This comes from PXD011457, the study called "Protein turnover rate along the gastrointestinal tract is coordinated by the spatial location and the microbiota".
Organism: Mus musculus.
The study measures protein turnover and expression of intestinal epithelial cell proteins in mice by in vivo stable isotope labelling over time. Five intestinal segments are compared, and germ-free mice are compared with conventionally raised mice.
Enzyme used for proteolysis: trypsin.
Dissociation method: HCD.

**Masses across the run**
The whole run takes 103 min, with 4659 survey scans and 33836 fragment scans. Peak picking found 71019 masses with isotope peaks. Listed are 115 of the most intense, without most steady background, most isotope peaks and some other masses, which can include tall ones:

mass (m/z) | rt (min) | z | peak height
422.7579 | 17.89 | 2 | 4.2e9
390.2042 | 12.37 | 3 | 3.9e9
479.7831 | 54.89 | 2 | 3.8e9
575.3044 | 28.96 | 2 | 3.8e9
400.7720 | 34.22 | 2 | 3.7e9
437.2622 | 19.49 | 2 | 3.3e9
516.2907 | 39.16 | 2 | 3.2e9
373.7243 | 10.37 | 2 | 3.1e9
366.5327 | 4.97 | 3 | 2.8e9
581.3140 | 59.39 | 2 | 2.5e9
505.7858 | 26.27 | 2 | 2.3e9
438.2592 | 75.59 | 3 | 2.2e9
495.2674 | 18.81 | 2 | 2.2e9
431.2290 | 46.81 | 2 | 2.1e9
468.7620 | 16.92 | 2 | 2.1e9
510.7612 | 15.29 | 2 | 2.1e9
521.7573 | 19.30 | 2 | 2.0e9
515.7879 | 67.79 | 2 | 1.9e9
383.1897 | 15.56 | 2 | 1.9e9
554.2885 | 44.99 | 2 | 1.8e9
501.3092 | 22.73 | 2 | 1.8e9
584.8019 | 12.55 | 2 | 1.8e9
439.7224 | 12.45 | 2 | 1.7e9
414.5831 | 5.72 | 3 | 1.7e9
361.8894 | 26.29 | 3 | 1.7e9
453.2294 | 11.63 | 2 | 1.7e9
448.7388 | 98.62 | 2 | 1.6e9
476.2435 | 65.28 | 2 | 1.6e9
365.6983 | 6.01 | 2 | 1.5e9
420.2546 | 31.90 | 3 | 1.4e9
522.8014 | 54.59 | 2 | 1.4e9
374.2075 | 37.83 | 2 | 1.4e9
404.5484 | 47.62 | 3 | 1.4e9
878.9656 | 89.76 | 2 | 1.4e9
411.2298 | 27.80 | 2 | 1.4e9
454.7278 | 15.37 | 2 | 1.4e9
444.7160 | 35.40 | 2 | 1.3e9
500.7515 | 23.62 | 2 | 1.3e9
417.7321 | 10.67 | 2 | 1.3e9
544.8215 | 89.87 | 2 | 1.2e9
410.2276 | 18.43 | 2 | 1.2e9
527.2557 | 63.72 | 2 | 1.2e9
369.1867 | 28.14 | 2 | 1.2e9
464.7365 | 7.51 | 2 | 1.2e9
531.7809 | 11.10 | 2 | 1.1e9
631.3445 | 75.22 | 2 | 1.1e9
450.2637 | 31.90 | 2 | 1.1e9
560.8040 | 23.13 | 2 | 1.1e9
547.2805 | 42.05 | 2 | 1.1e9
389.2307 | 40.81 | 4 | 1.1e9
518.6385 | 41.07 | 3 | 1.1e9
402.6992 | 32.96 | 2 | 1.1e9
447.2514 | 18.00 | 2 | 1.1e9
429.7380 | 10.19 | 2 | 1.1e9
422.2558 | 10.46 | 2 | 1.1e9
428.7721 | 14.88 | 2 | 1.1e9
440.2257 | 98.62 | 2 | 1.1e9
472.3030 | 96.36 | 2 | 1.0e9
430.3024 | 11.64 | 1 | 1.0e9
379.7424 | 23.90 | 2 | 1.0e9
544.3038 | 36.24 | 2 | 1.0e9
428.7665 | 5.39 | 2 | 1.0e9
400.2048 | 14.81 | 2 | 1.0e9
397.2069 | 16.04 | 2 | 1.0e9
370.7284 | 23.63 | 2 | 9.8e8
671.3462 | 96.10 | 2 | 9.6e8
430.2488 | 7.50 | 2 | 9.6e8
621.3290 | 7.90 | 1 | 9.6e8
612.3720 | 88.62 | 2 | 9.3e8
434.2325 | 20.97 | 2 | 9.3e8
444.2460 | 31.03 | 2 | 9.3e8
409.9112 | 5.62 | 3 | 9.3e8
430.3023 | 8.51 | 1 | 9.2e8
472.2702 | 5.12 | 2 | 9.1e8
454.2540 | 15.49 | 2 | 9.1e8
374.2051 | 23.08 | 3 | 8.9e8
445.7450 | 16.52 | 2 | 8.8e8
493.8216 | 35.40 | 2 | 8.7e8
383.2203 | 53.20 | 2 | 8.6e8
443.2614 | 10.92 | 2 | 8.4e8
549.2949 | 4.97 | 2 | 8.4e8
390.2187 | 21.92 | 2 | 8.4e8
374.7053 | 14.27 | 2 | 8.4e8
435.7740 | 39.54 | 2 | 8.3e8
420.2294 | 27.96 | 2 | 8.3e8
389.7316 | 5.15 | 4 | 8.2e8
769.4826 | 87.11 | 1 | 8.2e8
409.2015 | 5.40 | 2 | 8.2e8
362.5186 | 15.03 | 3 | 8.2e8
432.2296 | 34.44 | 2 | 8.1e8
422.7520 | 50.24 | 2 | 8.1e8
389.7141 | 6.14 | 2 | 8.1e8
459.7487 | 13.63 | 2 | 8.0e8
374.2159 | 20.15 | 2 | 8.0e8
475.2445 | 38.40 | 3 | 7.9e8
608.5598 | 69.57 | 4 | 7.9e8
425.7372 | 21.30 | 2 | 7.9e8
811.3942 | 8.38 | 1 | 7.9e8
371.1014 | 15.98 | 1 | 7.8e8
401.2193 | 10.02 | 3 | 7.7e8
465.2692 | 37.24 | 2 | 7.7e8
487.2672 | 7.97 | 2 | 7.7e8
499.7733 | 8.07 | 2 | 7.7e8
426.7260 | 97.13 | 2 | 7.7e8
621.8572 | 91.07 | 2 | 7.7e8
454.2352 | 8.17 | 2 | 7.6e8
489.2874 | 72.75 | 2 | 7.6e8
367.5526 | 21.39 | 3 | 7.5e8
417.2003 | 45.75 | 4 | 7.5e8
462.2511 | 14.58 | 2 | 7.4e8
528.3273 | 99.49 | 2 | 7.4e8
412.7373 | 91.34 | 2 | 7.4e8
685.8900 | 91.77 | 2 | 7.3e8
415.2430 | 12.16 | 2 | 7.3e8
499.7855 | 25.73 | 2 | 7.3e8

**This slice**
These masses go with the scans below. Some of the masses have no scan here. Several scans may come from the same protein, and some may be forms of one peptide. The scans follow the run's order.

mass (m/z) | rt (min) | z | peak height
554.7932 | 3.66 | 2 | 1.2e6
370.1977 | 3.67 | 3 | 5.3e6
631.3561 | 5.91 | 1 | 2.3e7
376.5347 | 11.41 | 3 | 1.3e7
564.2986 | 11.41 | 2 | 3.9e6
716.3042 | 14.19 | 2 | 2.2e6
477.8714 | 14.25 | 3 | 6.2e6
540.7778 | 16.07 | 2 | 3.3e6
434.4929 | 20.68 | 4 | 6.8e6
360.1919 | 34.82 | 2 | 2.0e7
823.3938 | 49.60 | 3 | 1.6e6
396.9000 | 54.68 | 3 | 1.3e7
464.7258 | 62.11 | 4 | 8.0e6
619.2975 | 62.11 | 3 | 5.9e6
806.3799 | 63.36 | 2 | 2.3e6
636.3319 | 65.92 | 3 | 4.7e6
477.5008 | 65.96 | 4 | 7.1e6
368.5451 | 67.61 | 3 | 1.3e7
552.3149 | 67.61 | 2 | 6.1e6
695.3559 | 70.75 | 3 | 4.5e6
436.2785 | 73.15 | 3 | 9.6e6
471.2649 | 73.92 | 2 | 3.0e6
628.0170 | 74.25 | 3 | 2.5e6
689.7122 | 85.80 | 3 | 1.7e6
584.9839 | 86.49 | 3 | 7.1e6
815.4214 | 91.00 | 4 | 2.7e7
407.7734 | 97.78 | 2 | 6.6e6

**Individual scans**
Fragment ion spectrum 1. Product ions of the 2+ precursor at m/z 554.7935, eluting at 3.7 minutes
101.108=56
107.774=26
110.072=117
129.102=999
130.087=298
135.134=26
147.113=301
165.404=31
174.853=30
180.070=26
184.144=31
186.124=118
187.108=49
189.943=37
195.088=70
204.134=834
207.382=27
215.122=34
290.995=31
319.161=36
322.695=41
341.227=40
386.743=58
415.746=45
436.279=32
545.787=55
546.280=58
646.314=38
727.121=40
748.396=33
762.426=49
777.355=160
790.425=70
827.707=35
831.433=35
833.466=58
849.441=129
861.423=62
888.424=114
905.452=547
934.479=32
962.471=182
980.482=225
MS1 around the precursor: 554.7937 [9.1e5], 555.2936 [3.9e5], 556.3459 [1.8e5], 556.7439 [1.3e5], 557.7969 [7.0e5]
ID: KMTRTTADGK (99%)
Assigned peaks:
129.102  y1-H2O
204.134  y2
905.452  b8
147.113  y1
130.087  y1-NH3
980.482  y9
962.471  b9
849.441  y8
186.124  y2-H2O
888.424  b8-NH3
790.425  b7
546.280  parent-NH3 2+
101.108  a1
545.787  parent-H2O 2+
187.108  y2-NH3
762.426  a7
319.161  y3
831.433  y8-H2O
748.396  y7
934.479  a9

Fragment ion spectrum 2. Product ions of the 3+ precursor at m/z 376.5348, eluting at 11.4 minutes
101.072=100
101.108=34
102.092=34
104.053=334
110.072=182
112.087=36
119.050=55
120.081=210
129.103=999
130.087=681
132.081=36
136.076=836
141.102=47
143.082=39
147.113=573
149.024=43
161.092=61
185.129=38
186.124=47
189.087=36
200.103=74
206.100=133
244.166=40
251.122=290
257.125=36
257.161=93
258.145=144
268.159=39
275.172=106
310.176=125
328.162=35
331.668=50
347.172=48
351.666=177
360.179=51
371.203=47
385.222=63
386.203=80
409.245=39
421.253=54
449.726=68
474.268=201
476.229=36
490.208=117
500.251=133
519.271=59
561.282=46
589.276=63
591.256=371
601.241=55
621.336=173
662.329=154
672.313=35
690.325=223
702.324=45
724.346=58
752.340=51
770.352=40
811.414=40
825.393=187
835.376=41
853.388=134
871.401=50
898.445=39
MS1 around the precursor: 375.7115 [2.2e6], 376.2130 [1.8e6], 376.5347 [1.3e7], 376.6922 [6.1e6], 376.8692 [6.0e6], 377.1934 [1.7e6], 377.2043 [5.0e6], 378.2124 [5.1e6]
ID: KTSMRDVYK (99%)
Assigned peaks:
129.103  y1-H2O
136.076  imm Y
130.087  y1-NH3
147.113  y1
104.053  imm M
351.666  b6-NH3 2+
500.251  y8 2+
310.176  y2
490.208  internal SMRD
449.726  y7 2+
360.179  b6 2+
371.203  internal RDV
702.324  b6-NH3
811.414  y6
898.445  y7
409.245  y3
112.087  imm R-NH3
476.229  internal TSMR
101.108  a1

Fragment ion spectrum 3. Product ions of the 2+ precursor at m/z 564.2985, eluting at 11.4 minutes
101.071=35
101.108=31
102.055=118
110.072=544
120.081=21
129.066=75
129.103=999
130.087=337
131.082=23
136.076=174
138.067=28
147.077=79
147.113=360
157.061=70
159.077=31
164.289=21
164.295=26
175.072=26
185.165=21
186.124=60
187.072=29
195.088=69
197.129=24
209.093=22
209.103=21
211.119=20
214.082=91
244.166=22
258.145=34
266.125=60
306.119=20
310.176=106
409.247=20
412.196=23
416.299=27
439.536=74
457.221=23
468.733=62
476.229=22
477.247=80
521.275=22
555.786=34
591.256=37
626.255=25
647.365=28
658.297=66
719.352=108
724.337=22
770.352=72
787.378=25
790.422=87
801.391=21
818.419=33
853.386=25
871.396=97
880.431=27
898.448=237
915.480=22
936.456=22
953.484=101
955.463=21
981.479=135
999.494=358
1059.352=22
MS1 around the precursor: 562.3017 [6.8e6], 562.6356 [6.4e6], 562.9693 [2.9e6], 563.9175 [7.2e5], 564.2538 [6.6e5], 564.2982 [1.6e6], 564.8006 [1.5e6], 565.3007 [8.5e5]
Same neutral mass as scan 2, in a different charge state and at about the same time. Shared peaks include that scan's y1, y2, y3 and y7.
ID: KTSMRDVYK (99%)
Assigned peaks:
129.103  y1-H2O
147.113  y1
999.494  y8
130.087  y1-NH3
898.448  y7
136.076  imm Y
981.479  b8
719.352  b6
310.176  y2
953.484  a8
790.422  a7
555.786  parent-NH3 2+
818.419  b7
101.108  a1
880.431  y7-H2O
476.229  internal TSMR
801.391  b7-NH3
409.247  y3

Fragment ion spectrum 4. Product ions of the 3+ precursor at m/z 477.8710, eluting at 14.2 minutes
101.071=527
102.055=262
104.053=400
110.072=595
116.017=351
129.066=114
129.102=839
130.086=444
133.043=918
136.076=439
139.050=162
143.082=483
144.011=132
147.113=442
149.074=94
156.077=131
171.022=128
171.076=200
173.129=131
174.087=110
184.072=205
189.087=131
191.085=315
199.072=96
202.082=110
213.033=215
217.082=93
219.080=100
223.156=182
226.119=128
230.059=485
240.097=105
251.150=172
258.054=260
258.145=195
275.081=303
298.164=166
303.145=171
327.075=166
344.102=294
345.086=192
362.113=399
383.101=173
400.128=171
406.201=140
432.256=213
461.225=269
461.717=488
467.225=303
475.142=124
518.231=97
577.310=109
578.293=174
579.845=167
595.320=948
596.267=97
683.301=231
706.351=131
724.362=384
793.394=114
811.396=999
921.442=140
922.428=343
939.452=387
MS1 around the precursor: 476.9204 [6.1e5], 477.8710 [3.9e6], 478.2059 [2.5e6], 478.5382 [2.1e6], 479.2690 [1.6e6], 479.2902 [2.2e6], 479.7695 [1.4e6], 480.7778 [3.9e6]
ID: C[Carbamidomethyl]NSMQSEYREK (99%)
Assigned peaks:
811.396  y6
595.320  y4
133.043  a1
129.102  y1-H2O
101.071  imm Q
461.717  y7-NH3 2+
130.086  y1-NH3
147.113  y1
136.076  imm Y
104.053  imm M
362.113  b3
939.452  y7
724.362  y5
922.428  y7-NH3
191.085  internal SM-CO
275.081  b2
344.102  b3-H2O
461.225  y7-H2O 2+
102.055  imm E
258.054  b2-NH3
432.256  y3
184.072  internal NS-H2O
258.145  y2-H2O
345.086  b3-NH3
578.293  y4-NH3
298.164  y4 2+
921.442  y7-H2O
406.201  y6 2+
706.351  y5-H2O
189.087  internal SE-CO
475.142  b4-H2O
174.087  internal NS-CO
202.082  internal NS
577.310  y4-H2O
219.080  internal SM
199.072  internal SE-H2O
217.082  internal SE

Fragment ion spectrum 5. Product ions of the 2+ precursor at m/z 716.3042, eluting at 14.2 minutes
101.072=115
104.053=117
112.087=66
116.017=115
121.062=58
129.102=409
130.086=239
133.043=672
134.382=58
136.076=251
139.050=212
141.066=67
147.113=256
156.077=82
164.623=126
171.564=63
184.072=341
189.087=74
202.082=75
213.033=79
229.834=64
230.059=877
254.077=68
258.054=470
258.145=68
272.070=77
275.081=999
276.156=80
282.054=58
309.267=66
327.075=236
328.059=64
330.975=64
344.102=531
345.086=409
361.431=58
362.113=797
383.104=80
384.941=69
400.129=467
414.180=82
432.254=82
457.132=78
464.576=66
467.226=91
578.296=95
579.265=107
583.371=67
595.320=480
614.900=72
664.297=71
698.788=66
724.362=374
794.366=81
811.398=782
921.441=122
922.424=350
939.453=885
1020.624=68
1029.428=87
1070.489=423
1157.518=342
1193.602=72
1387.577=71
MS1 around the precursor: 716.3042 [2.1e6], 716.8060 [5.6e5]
Same neutral mass as scan 4, in a different charge state and at about the same time. Recurring here: scan 4's b2, b3, y1, y3, y4, y5, y6 and y7.
ID: C[Carbamidomethyl]NSMQSEYREK (99%)
Assigned peaks:
275.081  b2
939.453  y7
362.113  b3
811.398  y6
133.043  a1
344.102  b3-H2O
595.320  y4
258.054  b2-NH3
1070.489  y8
129.102  y1-H2O
345.086  b3-NH3
724.362  y5
922.424  y7-NH3
1157.518  y9
184.072  internal NS-H2O
147.113  y1
136.076  imm Y
130.086  y1-NH3
921.441  y7-H2O
104.053  imm M
101.072  imm Q
579.265  y9 2+
578.296  y4-NH3
432.254  y3
794.366  y6-NH3
276.156  y2
202.082  internal NS
258.145  y2-H2O
112.087  imm R-NH3

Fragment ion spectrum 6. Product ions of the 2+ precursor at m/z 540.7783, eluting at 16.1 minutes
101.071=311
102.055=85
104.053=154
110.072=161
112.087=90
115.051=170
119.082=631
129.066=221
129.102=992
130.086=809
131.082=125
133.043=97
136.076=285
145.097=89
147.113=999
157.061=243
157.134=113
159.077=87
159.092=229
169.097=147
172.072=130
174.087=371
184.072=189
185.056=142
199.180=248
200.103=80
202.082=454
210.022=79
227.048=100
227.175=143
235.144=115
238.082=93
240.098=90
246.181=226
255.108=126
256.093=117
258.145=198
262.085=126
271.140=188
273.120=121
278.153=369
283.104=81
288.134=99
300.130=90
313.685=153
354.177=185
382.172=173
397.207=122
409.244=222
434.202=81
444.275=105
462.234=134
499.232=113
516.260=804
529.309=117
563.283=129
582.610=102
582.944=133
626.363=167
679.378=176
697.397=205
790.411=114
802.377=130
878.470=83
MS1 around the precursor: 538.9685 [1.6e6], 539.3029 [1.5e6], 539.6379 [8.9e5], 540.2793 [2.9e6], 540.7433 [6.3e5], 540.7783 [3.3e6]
ID: unassigned

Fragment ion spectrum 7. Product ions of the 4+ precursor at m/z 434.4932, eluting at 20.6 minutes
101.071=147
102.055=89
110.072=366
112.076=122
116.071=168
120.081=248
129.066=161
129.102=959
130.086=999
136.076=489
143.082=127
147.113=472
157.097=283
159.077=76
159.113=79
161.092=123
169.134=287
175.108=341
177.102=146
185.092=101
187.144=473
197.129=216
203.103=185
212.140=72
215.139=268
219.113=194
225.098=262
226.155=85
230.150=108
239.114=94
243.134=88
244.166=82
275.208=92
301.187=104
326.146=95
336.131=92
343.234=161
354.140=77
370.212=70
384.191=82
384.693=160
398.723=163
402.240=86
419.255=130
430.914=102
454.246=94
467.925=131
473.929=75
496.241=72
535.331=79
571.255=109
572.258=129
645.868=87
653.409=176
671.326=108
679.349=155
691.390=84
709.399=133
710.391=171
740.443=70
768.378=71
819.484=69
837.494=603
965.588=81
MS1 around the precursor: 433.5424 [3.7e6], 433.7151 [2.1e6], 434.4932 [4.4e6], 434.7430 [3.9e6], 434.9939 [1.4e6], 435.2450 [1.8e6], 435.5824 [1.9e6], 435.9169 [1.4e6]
ID: TTIESHTKPSPRVPGK (98%)
Assigned peaks:
130.086  y1-NH3
129.102  y1-H2O
837.494  y8
147.113  y1
110.072  imm H
175.108  a2
203.103  b2
653.409  y6
710.391  y13 2+
419.255  y8 2+
301.187  y3
430.914  y12 3+
185.092  b2-H2O
326.146  internal SHT
336.131  internal ESH-H2O
102.055  imm E
645.868  y12 2+
965.588  y9
354.140  internal ESH
473.929  y13 3+
740.443  y7
819.484  y8-H2O

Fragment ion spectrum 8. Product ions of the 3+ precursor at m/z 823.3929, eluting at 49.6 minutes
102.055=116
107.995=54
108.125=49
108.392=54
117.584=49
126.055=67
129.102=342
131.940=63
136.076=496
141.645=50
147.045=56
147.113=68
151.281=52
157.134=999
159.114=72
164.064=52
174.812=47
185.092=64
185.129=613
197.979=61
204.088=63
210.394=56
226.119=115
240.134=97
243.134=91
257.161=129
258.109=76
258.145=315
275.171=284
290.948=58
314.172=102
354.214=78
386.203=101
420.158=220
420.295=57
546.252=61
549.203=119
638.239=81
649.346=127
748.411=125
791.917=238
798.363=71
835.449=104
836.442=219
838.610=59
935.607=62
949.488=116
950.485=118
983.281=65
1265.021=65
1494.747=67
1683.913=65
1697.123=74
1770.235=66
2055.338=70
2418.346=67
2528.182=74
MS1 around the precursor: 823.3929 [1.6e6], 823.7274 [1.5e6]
ID: AIEPQKEEADENYNSVNTRMK as its M+2 isotope (90%)
Assigned peaks:
157.134  a2
185.129  b2
136.076  imm Y
129.102  y1-H2O
649.346  y5
748.411  y6
950.485  y8 isotope
949.488  y8
102.055  imm E
835.449  y7
314.172  b3
386.203  internal QKE
354.214  internal PQK
147.113  y1

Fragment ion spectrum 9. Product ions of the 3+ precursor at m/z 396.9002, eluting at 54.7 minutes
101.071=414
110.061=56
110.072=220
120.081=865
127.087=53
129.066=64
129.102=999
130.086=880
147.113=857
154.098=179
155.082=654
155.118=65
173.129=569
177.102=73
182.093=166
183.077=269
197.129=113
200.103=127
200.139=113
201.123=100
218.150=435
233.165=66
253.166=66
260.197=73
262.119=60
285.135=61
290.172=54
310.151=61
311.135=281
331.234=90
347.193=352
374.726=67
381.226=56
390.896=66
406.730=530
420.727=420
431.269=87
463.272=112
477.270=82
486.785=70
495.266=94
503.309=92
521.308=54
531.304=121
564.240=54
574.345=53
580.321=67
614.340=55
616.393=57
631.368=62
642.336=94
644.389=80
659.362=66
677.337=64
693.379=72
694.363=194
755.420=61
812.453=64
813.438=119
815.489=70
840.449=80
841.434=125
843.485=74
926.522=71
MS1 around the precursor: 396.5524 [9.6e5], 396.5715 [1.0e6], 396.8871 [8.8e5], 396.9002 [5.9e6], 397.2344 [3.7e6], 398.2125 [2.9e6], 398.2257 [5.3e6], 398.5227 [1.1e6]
ID: QAQLRNFLAK (99%)
Assigned peaks:
129.102  y1-H2O
130.086  y1-NH3
120.081  imm F
147.113  y1
218.150  y2
420.727  b7-H2O 2+
101.071  a1
347.193  b6-H2O 2+
311.135  b3-NH3
183.077  b2-NH3
694.363  b6-NH3
182.093  b2-H2O
200.103  b2
841.434  b7-NH3
531.304  internal LRNF
200.139  y2-H2O
201.123  y2-NH3
331.234  y3
431.269  y7 2+
477.270  b8-H2O 2+
840.449  b7-H2O
693.379  b6-H2O
486.785  y8-NH3 2+
580.321  b5-NH3
374.726  y6 2+
390.896  parent-H2O 3+
310.151  b3-H2O
262.119  internal NF
290.172  b5-H2O 2+

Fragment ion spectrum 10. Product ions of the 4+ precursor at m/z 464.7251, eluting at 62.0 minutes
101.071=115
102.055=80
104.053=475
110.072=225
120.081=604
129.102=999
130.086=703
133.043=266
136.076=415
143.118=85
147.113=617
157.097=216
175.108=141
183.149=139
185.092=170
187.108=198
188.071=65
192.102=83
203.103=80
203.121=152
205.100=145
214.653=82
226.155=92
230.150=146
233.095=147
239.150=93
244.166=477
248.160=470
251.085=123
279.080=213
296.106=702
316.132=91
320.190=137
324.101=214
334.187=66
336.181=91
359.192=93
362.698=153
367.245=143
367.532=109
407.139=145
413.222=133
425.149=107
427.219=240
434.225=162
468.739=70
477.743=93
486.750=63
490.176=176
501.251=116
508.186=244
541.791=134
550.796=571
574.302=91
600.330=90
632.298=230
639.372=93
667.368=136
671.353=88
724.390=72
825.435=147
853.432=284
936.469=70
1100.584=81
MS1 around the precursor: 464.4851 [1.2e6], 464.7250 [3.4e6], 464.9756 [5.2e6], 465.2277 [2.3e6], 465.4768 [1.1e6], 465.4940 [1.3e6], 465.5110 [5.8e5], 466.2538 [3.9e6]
ID: C[Carbamidomethyl]YTTMVPLRYHGETK (99%)
Assigned peaks:
129.102  y1-H2O
130.086  y1-NH3
296.106  a2
147.113  y1
550.796  y9 2+
104.053  imm M
248.160  y2
136.076  imm Y
133.043  a1
508.186  b4-H2O
110.072  imm H
324.101  b2
185.092  internal TT-H2O
434.225  y4
233.095  internal TM
230.150  y2-H2O
407.139  b3-H2O
205.100  internal TM-CO
367.245  internal PLR
175.108  internal TT-CO
667.368  internal PLRYH
541.791  y9-H2O 2+
367.532  y9 3+
425.149  b3
359.192  y3-H2O
600.330  y10 2+
1100.584  y9
102.055  imm E
203.103  internal TT
724.390  internal PLRYHG

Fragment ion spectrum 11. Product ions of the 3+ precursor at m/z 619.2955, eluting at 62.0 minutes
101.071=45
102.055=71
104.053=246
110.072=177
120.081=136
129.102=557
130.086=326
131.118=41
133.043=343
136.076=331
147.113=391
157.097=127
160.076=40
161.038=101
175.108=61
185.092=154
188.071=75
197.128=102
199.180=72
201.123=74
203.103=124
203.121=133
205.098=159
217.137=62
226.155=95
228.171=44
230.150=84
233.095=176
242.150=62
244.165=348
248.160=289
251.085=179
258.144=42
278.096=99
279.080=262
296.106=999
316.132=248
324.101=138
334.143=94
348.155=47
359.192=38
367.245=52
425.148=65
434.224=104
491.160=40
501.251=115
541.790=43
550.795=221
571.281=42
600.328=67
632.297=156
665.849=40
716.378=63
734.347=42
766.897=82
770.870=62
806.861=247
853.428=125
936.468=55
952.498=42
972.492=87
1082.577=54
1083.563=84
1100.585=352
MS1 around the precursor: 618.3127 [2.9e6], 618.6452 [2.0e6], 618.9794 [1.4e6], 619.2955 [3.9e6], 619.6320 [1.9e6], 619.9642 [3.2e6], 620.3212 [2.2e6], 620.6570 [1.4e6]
Same neutral mass as scan 10, at another charge and at about the same time. Recurring here: that scan's b2, b3, y1, y2, y4, y9, y9 2+ and y10 2+.
ID: C[Carbamidomethyl]YTTMVPLRYHGETK (90%)
Assigned peaks:
296.106  a2
129.102  y1-H2O
147.113  y1
1100.585  y9
133.043  a1
136.076  imm Y
130.086  y1-NH3
248.160  y2
316.132  internal TTM-H2O
104.053  imm M
550.795  y9 2+
110.072  imm H
233.095  internal TM
185.092  internal TT-H2O
324.101  b2
203.103  internal TT
434.224  y4
197.128  internal VP
334.143  internal TTM
1083.563  y9-NH3
230.150  y2-H2O
766.897  y13 2+
102.055  imm E
600.328  y10 2+
425.148  b3
716.378  y12 2+
175.108  internal TT-CO
1082.577  y9-H2O
367.245  internal PLR
541.790  y9-H2O 2+
734.347  y6
571.281  y5
665.849  y11 2+
359.192  y3-H2O

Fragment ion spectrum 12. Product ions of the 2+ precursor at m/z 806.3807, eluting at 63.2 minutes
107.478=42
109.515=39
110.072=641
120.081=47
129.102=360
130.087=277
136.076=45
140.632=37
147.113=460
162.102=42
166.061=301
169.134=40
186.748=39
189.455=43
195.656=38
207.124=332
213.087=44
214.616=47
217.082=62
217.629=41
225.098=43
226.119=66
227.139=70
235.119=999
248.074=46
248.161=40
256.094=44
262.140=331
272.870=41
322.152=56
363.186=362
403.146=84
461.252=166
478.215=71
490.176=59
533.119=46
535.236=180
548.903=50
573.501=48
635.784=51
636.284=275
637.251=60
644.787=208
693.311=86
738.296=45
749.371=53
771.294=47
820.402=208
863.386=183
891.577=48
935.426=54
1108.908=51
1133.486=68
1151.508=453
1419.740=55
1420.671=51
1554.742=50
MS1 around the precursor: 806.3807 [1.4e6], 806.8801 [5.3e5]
ID: [Acetyl]-ALPHSEDAITGDTDK (99%)
Assigned peaks:
235.119  internal PH
110.072  imm H
147.113  y1
1151.508  y11
363.186  y3
129.102  y1-H2O
207.124  internal PH-CO
262.140  y2
130.087  y1-NH3
636.284  y6
644.787  y12 2+
820.402  y8
863.386  b8
535.236  y5
461.252  b4
693.311  y13 2+
403.146  internal SEDA
478.215  y4
227.139  b2
217.082  internal SE
322.152  internal PHS
935.426  y9
749.371  y7
635.784  y12-H2O 2+
225.098  internal HS

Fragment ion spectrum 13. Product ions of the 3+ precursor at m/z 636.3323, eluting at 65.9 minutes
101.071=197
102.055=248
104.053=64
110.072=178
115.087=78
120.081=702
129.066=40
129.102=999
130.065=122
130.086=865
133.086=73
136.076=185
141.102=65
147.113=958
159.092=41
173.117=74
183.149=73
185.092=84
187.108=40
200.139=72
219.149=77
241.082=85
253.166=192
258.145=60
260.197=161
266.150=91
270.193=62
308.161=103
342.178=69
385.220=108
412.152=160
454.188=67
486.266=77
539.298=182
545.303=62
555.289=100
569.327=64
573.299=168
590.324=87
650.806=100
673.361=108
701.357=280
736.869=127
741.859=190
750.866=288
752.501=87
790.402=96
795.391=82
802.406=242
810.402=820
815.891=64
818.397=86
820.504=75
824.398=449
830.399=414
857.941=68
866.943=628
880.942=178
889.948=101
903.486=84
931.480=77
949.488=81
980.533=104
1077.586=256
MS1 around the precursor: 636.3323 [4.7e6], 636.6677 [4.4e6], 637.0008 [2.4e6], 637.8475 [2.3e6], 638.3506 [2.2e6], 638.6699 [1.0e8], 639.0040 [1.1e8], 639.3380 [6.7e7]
ID: IRDTSQEPC[Carbamidomethyl]GRLSFLK (99%)
Assigned peaks:
129.102  y1-H2O
147.113  y1
130.086  y1-NH3
810.402  y14-H2O 2+
120.081  imm F
824.398  b14 2+
830.399  b7
750.866  b13 2+
701.357  b6
1077.586  y9
102.055  imm E
802.406  a7
101.071  imm Q
253.166  b2-NH3
741.859  b13-H2O 2+
539.298  y9 2+
880.942  b15 2+
573.299  b5
260.197  y2
673.361  a6
385.220  b3
980.533  y8
650.806  b11 2+
555.289  b5-H2O
486.266  b4
820.504  y7
342.178  b6-H2O 2+
815.891  b14-NH3 2+
270.193  b2
545.303  a5

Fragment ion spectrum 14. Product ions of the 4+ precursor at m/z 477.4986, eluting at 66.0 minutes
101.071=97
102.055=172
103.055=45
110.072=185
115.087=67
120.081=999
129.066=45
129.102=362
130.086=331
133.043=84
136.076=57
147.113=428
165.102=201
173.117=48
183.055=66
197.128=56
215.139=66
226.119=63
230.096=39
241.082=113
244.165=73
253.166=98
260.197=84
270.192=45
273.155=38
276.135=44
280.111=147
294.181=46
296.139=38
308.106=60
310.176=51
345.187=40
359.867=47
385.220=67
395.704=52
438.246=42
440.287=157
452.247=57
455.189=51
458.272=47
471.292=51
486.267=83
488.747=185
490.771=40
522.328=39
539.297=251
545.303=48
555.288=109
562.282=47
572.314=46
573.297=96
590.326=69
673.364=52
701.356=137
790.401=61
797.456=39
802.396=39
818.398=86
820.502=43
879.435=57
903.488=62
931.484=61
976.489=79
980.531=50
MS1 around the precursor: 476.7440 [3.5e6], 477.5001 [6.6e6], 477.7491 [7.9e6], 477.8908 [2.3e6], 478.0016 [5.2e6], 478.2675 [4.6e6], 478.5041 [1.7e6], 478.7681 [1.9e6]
Same neutral mass as scan 13, in a different charge state and at about the same time. The peaks in common include scan 13's b4, b5, b6, y1, y2, y7, y8 and y9 2+.
ID: IRDTSQEPC[Carbamidomethyl]GRLSFLK (99%)
Assigned peaks:
120.081  imm F
147.113  y1
129.102  y1-H2O
130.086  y1-NH3
539.297  y9 2+
102.055  imm E
701.356  b6
555.288  b5-H2O
253.166  b2-NH3
101.071  imm Q
573.297  b5
133.043  imm C(cam)
260.197  y2
486.267  b4
385.220  b3
673.364  a6
980.531  y8
545.303  a5
359.867  y9 3+
458.272  a4
270.192  b2
820.502  y7
490.771  y8 2+

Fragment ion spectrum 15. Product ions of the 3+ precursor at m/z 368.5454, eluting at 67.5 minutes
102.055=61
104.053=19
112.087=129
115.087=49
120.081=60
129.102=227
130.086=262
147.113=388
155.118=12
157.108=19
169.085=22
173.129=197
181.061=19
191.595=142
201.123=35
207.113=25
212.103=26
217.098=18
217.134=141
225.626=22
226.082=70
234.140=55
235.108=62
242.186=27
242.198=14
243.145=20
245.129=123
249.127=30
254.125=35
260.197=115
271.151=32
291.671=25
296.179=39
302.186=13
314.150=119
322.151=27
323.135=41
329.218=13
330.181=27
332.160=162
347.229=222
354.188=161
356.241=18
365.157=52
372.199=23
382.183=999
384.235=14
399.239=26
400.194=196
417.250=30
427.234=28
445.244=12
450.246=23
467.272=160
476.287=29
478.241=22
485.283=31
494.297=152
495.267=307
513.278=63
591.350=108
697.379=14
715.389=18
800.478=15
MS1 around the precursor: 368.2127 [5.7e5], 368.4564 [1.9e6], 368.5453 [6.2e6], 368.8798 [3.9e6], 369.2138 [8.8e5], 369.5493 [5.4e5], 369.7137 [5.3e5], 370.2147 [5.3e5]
ID: ENRLPFSIK (99%)
Assigned peaks:
382.183  b3-H2O
147.113  y1
495.267  b4-H2O
130.086  y1-NH3
129.102  y1-H2O
347.229  y3
173.129  internal SI-CO
400.194  b3
332.160  internal PFS
494.297  y4
191.595  b3-H2O 2+
217.134  internal PF-CO
112.087  imm R-NH3
245.129  internal PF
314.150  internal PFS-H2O
260.197  y2
591.350  y5
226.082  b2-H2O
513.278  b4
235.108  internal FS
102.055  a1
120.081  imm F
296.179  y5 2+
201.123  internal SI
271.151  internal NR
485.283  a4
476.287  y4-H2O
242.186  y2-H2O
207.113  internal FS-CO
372.199  a3
217.098  internal FS-H2O
384.235  internal NRL
329.218  y3-H2O
445.244  internal LPFS

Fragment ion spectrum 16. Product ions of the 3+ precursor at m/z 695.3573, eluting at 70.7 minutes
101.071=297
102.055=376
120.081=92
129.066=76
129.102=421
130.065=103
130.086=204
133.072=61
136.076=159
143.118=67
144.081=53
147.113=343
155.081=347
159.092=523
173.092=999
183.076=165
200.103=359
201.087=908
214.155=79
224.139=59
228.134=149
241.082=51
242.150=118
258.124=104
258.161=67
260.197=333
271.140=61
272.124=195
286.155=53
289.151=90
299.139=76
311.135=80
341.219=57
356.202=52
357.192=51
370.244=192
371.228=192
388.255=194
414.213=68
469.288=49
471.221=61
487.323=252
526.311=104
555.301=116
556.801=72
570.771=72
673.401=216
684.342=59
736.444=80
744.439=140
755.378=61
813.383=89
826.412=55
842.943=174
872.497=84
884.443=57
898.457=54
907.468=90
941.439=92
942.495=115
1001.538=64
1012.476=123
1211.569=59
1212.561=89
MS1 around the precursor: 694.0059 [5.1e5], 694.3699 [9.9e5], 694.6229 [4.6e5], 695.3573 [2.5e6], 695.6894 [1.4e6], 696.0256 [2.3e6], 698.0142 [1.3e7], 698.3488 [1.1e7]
ID: AEAQAQRAQEEQAWVQLK (99%)
Assigned peaks:
173.092  a2
201.087  b2
159.092  imm W
129.102  y1-H2O
102.055  imm E
200.103  internal AQ
147.113  y1
260.197  y2
101.071  imm Q
487.323  y4
673.401  y5
130.086  y1-NH3
272.124  b3
388.255  y3
370.244  y3-H2O
371.228  y3-NH3
842.943  y14 2+
183.076  b2-H2O
228.134  internal VQ
744.439  y6
242.150  internal QL
942.495  y16 2+
258.124  internal AW
1212.561  b11
872.497  y7
214.155  internal QL-CO
414.213  internal WVQ
258.161  internal WV-CO
1001.538  y8
471.221  b5
271.140  internal AQA
755.378  b7
341.219  internal VQL
826.412  b8
898.457  y15-NH3 2+
286.155  internal WV
356.202  internal AQR
357.192  internal AWV

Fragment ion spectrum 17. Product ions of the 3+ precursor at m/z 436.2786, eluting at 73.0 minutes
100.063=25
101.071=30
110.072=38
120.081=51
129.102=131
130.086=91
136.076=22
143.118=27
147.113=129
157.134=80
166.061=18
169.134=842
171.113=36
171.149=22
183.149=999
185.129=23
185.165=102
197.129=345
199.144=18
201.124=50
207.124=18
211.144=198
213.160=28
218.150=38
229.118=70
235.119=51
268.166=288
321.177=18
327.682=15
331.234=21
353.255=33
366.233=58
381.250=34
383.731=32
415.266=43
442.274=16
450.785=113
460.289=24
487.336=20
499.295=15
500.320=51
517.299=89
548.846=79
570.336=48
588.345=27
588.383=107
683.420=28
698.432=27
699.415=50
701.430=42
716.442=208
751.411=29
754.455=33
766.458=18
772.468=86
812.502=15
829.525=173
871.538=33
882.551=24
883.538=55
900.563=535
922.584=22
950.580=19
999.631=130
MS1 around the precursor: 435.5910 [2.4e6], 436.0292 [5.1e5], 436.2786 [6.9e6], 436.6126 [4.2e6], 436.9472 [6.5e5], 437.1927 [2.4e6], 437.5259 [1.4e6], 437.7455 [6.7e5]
ID: PLPVALQTRLAK (99%)
Assigned peaks:
183.149  a2
169.134  internal PV-CO
900.563  y8
197.129  internal PV
268.166  internal PVA
716.442  y6
211.144  b2
829.525  y7
129.102  y1-H2O
999.631  y9
147.113  y1
450.785  y8 2+
588.383  y5
130.086  y1-NH3
157.134  internal AL-CO
548.846  y10 2+
366.233  y10 3+
883.538  y8-NH3
500.320  y9 2+
699.415  y6-NH3
201.124  y2-NH3
415.266  y7 2+
701.430  b7-H2O
218.150  y2
171.113  internal VA
381.250  internal LPVA
101.071  imm Q
698.432  y6-H2O
143.118  internal VA-CO
882.551  y8-H2O
460.289  b5-H2O
185.129  internal AL
331.234  y3
487.336  y4
442.274  y8-NH3 2+
812.502  y7-NH3

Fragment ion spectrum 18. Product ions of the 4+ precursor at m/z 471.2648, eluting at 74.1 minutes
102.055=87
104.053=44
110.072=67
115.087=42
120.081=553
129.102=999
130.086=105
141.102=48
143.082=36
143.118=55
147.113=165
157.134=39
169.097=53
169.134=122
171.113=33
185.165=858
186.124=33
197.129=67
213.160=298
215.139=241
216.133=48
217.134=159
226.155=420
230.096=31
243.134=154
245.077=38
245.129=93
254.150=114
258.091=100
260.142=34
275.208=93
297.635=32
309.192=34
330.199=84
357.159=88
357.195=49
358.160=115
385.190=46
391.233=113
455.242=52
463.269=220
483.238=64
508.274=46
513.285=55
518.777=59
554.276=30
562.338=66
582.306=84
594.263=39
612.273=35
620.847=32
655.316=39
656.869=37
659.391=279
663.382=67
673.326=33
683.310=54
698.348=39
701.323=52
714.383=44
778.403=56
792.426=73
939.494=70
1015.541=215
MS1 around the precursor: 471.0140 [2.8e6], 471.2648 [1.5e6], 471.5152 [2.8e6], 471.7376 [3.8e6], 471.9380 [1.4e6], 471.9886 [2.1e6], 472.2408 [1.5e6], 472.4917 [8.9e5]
ID: LVIEDAPKPC[Carbamidomethyl]VPVGMKK as its M+1 isotope (99%)
Assigned peaks:
129.102  y1-H2O
185.165  a2
213.160  b2
659.391  y6
463.269  y4
1015.541  y9
147.113  y1
358.160  internal IED
254.150  internal PVG
130.086  y1-NH3
275.208  y2
357.159  internal PC[Carbamidomethyl]V
102.055  imm E
582.306  internal PKPC[Carbamidomethyl]V
330.199  y6 2+
562.338  y5
483.238  internal PKPC[Carbamidomethyl]
778.403  y14 2+
513.285  internal PVGMK
508.274  y9 2+
385.190  internal PVGM
104.053  imm M
620.847  y11 2+

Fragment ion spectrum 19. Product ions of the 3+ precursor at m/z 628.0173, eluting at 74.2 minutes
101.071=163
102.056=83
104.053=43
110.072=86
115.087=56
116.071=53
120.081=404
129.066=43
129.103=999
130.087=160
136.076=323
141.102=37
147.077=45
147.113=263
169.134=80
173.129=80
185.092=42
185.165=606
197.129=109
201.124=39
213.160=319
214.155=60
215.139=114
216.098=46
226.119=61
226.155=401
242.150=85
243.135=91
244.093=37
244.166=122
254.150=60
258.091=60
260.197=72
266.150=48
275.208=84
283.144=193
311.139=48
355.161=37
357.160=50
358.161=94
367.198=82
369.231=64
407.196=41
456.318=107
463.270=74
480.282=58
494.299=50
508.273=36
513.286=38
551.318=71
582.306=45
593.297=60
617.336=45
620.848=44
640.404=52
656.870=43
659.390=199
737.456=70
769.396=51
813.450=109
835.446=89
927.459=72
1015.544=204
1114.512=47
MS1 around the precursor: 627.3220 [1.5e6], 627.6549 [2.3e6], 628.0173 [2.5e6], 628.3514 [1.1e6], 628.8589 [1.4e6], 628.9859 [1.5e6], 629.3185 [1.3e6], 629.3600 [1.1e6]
ID: LVIEDAPKPC[Carbamidomethyl]VPVGMKK as its M+1 isotope (90%)
Assigned peaks:
129.103  y1-H2O
185.165  a2
213.160  b2
147.113  y1
1015.544  y9
659.390  y6
130.087  y1-NH3
358.161  internal IED
275.208  y2
102.056  imm E
463.270  y4
254.150  internal PVG
769.396  y14-H2O 2+
357.160  internal PC[Carbamidomethyl]V
582.306  internal PKPC[Carbamidomethyl]V
620.848  y11 2+
104.053  imm M
513.286  internal PVGMK
508.273  y9 2+

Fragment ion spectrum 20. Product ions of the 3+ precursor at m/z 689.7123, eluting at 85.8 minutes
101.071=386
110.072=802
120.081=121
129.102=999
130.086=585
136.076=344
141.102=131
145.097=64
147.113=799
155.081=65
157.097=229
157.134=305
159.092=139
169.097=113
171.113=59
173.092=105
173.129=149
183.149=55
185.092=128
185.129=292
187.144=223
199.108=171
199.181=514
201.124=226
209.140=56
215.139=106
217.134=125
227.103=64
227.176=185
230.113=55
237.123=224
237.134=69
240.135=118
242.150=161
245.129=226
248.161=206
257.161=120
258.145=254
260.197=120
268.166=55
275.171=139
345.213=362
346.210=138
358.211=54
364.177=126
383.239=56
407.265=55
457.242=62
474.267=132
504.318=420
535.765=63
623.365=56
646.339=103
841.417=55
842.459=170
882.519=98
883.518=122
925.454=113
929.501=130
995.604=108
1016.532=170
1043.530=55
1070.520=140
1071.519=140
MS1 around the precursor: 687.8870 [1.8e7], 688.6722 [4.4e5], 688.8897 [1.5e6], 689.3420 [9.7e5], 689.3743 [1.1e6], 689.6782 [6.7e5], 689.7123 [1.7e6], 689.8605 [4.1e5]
ID: SPEQRATATQLLQHPFIK as its M+2 isotope (90%)
Assigned peaks:
129.102  y1-H2O
110.072  imm H
147.113  y1
130.086  y1-NH3
504.318  y4
101.071  imm Q
157.097  a2
1070.520  b10
1071.519  b10 isotope
185.092  b2
883.518  y7 isotope
120.081  imm F
260.197  y2
995.604  y8
882.519  y7
535.765  b10 2+
841.417  b8
407.265  y3
358.211  internal PFI

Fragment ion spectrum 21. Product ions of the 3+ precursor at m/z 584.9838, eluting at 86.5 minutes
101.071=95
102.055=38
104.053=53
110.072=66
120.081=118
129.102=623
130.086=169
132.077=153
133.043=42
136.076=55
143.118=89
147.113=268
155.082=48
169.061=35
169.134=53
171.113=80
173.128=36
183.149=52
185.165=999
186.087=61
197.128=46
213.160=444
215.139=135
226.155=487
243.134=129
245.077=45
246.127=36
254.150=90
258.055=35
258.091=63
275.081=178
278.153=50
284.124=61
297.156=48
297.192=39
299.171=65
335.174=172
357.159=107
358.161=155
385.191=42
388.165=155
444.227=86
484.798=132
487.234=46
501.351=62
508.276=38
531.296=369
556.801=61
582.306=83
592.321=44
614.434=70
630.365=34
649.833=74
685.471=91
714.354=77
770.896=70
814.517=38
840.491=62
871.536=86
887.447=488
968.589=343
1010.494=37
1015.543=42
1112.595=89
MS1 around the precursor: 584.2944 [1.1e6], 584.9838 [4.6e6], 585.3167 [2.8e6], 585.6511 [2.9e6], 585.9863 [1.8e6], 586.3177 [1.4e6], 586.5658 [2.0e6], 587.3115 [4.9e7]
ID: LVIEDAPKPC[Carbamidomethyl]VPVGMK (99%)
Assigned peaks:
185.165  a2
129.102  y1-H2O
887.447  y8
226.155  internal PK
213.160  b2
531.296  y5
147.113  y1
335.174  y3
130.086  y1-NH3
358.161  internal IED
215.139  internal IE-CO
243.134  internal IE
357.159  internal PC[Carbamidomethyl]V
254.150  internal PVG
1112.595  y10
444.227  y8 2+
582.306  internal PKPC[Carbamidomethyl]V
714.354  y13 2+
649.833  y12 2+
770.896  y14 2+
258.091  internal PC[Carbamidomethyl]
284.124  internal DAP
556.801  y10 2+
169.134  internal VP-CO
104.053  imm M
278.153  y2
197.128  internal VP
245.077  internal ED
592.321  y11 2+
1015.543  y9
385.191  internal PVGM
133.043  imm C(cam)
297.192  internal APK
102.055  imm E
508.276  y9 2+
630.365  y6

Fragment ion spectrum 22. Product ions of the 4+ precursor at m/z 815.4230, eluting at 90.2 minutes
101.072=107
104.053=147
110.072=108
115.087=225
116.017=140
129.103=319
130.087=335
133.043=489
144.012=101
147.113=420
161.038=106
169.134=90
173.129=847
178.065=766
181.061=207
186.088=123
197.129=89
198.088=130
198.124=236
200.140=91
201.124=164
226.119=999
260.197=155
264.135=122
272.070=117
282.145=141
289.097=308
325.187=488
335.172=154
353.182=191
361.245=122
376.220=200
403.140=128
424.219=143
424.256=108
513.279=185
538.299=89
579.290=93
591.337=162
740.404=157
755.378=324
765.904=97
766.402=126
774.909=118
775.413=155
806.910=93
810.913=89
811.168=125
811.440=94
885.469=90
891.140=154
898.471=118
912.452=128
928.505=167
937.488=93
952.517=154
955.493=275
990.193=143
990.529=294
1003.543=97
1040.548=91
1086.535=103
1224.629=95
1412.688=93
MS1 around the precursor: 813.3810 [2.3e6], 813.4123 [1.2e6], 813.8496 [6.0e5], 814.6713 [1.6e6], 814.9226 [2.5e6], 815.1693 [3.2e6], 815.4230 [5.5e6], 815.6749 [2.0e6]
ID: TVPQVVNVQELRSNPSPPSAAMGSAVQHSAAK as its M+1 isotope (80%)
Assigned peaks:
173.129  a2
325.187  internal VPQ
147.113  y1
130.087  y1-NH3
755.378  y16 2+
129.103  y1-H2O
955.493  y10
376.220  y4
353.182  internal PPSA
513.279  y5
201.124  b2
740.404  y7
104.053  imm M
424.219  internal PPSAA
282.145  internal PSP
811.168  parent-NH3 4+ isotope
264.135  internal PSP-H2O
898.471  y9
424.256  internal VPQV
110.072  imm H
101.072  imm Q
1086.535  y11
811.440  y8
937.488  y10-H2O
1412.688  y15
579.290  y12 2+
200.140  y2-H2O
538.299  internal PQVVN
810.913  parent-NH3 4+

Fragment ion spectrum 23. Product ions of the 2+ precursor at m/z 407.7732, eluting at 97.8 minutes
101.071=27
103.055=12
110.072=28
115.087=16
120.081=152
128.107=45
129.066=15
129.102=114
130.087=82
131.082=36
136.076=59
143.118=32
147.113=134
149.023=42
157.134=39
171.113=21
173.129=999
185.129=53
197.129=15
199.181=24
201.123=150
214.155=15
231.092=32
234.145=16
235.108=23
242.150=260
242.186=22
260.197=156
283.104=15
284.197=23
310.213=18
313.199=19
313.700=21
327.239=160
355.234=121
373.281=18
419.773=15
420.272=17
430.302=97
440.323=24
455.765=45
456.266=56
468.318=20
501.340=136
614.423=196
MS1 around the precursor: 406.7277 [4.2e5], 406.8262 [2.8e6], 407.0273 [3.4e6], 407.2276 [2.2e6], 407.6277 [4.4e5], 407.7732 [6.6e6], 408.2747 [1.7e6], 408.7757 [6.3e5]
ID: SLLAGLLK (95%)
Assigned peaks:
173.129  a2
242.150  internal LAG
614.423  y6
260.197  y2
201.123  b2
501.340  y5
147.113  y1
355.234  internal LLAG
129.102  y1-H2O
430.302  y4
130.087  y1-NH3
185.129  internal LA
157.134  internal LA-CO
143.118  internal GL-CO
101.071  internal AG-CO
284.197  internal GLL
242.186  y2-H2O
171.113  internal GL
373.281  y3
129.066  internal AG

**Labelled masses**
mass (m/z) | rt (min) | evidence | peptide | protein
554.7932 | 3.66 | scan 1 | KMTRTTADGK | Ank3
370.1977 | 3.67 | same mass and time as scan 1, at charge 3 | KMTRTTADGK | Ank3
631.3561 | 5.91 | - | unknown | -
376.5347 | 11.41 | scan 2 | KTSMRDVYK | Gdi2
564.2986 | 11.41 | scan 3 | KTSMRDVYK | Gdi2
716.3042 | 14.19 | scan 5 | C[Carbamidomethyl]NSMQSEYREK | Stx4
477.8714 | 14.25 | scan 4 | C[Carbamidomethyl]NSMQSEYREK | Stx4
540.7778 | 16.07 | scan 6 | unknown | -
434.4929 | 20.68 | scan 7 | TTIESHTKPSPRVPGK | Nup214
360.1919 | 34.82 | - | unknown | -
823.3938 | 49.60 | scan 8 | AIEPQKEEADENYNSVNTRMK as its M+2 isotope | Stx4
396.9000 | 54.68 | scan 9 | QAQLRNFLAK | Nup214
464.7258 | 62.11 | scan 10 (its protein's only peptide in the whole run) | C[Carbamidomethyl]YTTMVPLRYHGETK | Jchain (rests on one peptide)
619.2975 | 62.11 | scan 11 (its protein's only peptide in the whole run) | C[Carbamidomethyl]YTTMVPLRYHGETK | Jchain (rests on one peptide)
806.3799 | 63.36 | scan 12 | [Acetyl]-ALPHSEDAITGDTDK | a variant or close relative of Ank3
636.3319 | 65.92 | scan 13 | IRDTSQEPC[Carbamidomethyl]GRLSFLK | Ank3
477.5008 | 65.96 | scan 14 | IRDTSQEPC[Carbamidomethyl]GRLSFLK | Ank3
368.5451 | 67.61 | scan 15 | ENRLPFSIK | Ank3
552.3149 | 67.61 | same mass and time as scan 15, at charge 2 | ENRLPFSIK | Ank3
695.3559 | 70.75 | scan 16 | AEAQAQRAQEEQAWVQLK | Mrps26
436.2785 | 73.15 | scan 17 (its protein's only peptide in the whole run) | PLPVALQTRLAK | Pqbp1 (rests on one peptide)
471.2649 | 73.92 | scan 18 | LVIEDAPKPC[Carbamidomethyl]VPVGMKK as its M+1 isotope | Ank3
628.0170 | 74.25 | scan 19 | LVIEDAPKPC[Carbamidomethyl]VPVGMKK as its M+1 isotope | Ank3
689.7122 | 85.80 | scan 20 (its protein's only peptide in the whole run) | SPEQRATATQLLQHPFIK as its M+2 isotope | Stk3 (rests on one peptide)
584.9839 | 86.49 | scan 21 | LVIEDAPKPC[Carbamidomethyl]VPVGMK | Ank3
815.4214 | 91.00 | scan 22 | TVPQVVNVQELRSNPSPPSAAMGSAVQHSAAK as its M+1 isotope (uncertain) | Nup214, if the peptide is right
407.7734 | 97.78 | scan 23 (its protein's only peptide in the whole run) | SLLAGLLK | Akt2 (rests on one peptide)

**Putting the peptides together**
- Scans 1, 12, 13, 14, 15, 18, 19 and 21: 6 peptides of Ankyrin-3 (Ank3, G5E8K5) or of its close relatives.
- Scans 4, 5 and 8: 2 peptides of Syntaxin-4 (Stx4, P70452). These scans cover residues 103-123 and 141-151 of its 298 residues.
- Scans 7 and 9: 2 peptides of Nuclear pore complex protein Nup214 (Nup214, Q80U93). These scans cover residues 913-928 and 934-943 of its 2085 residues. Scan 22 may belong here too.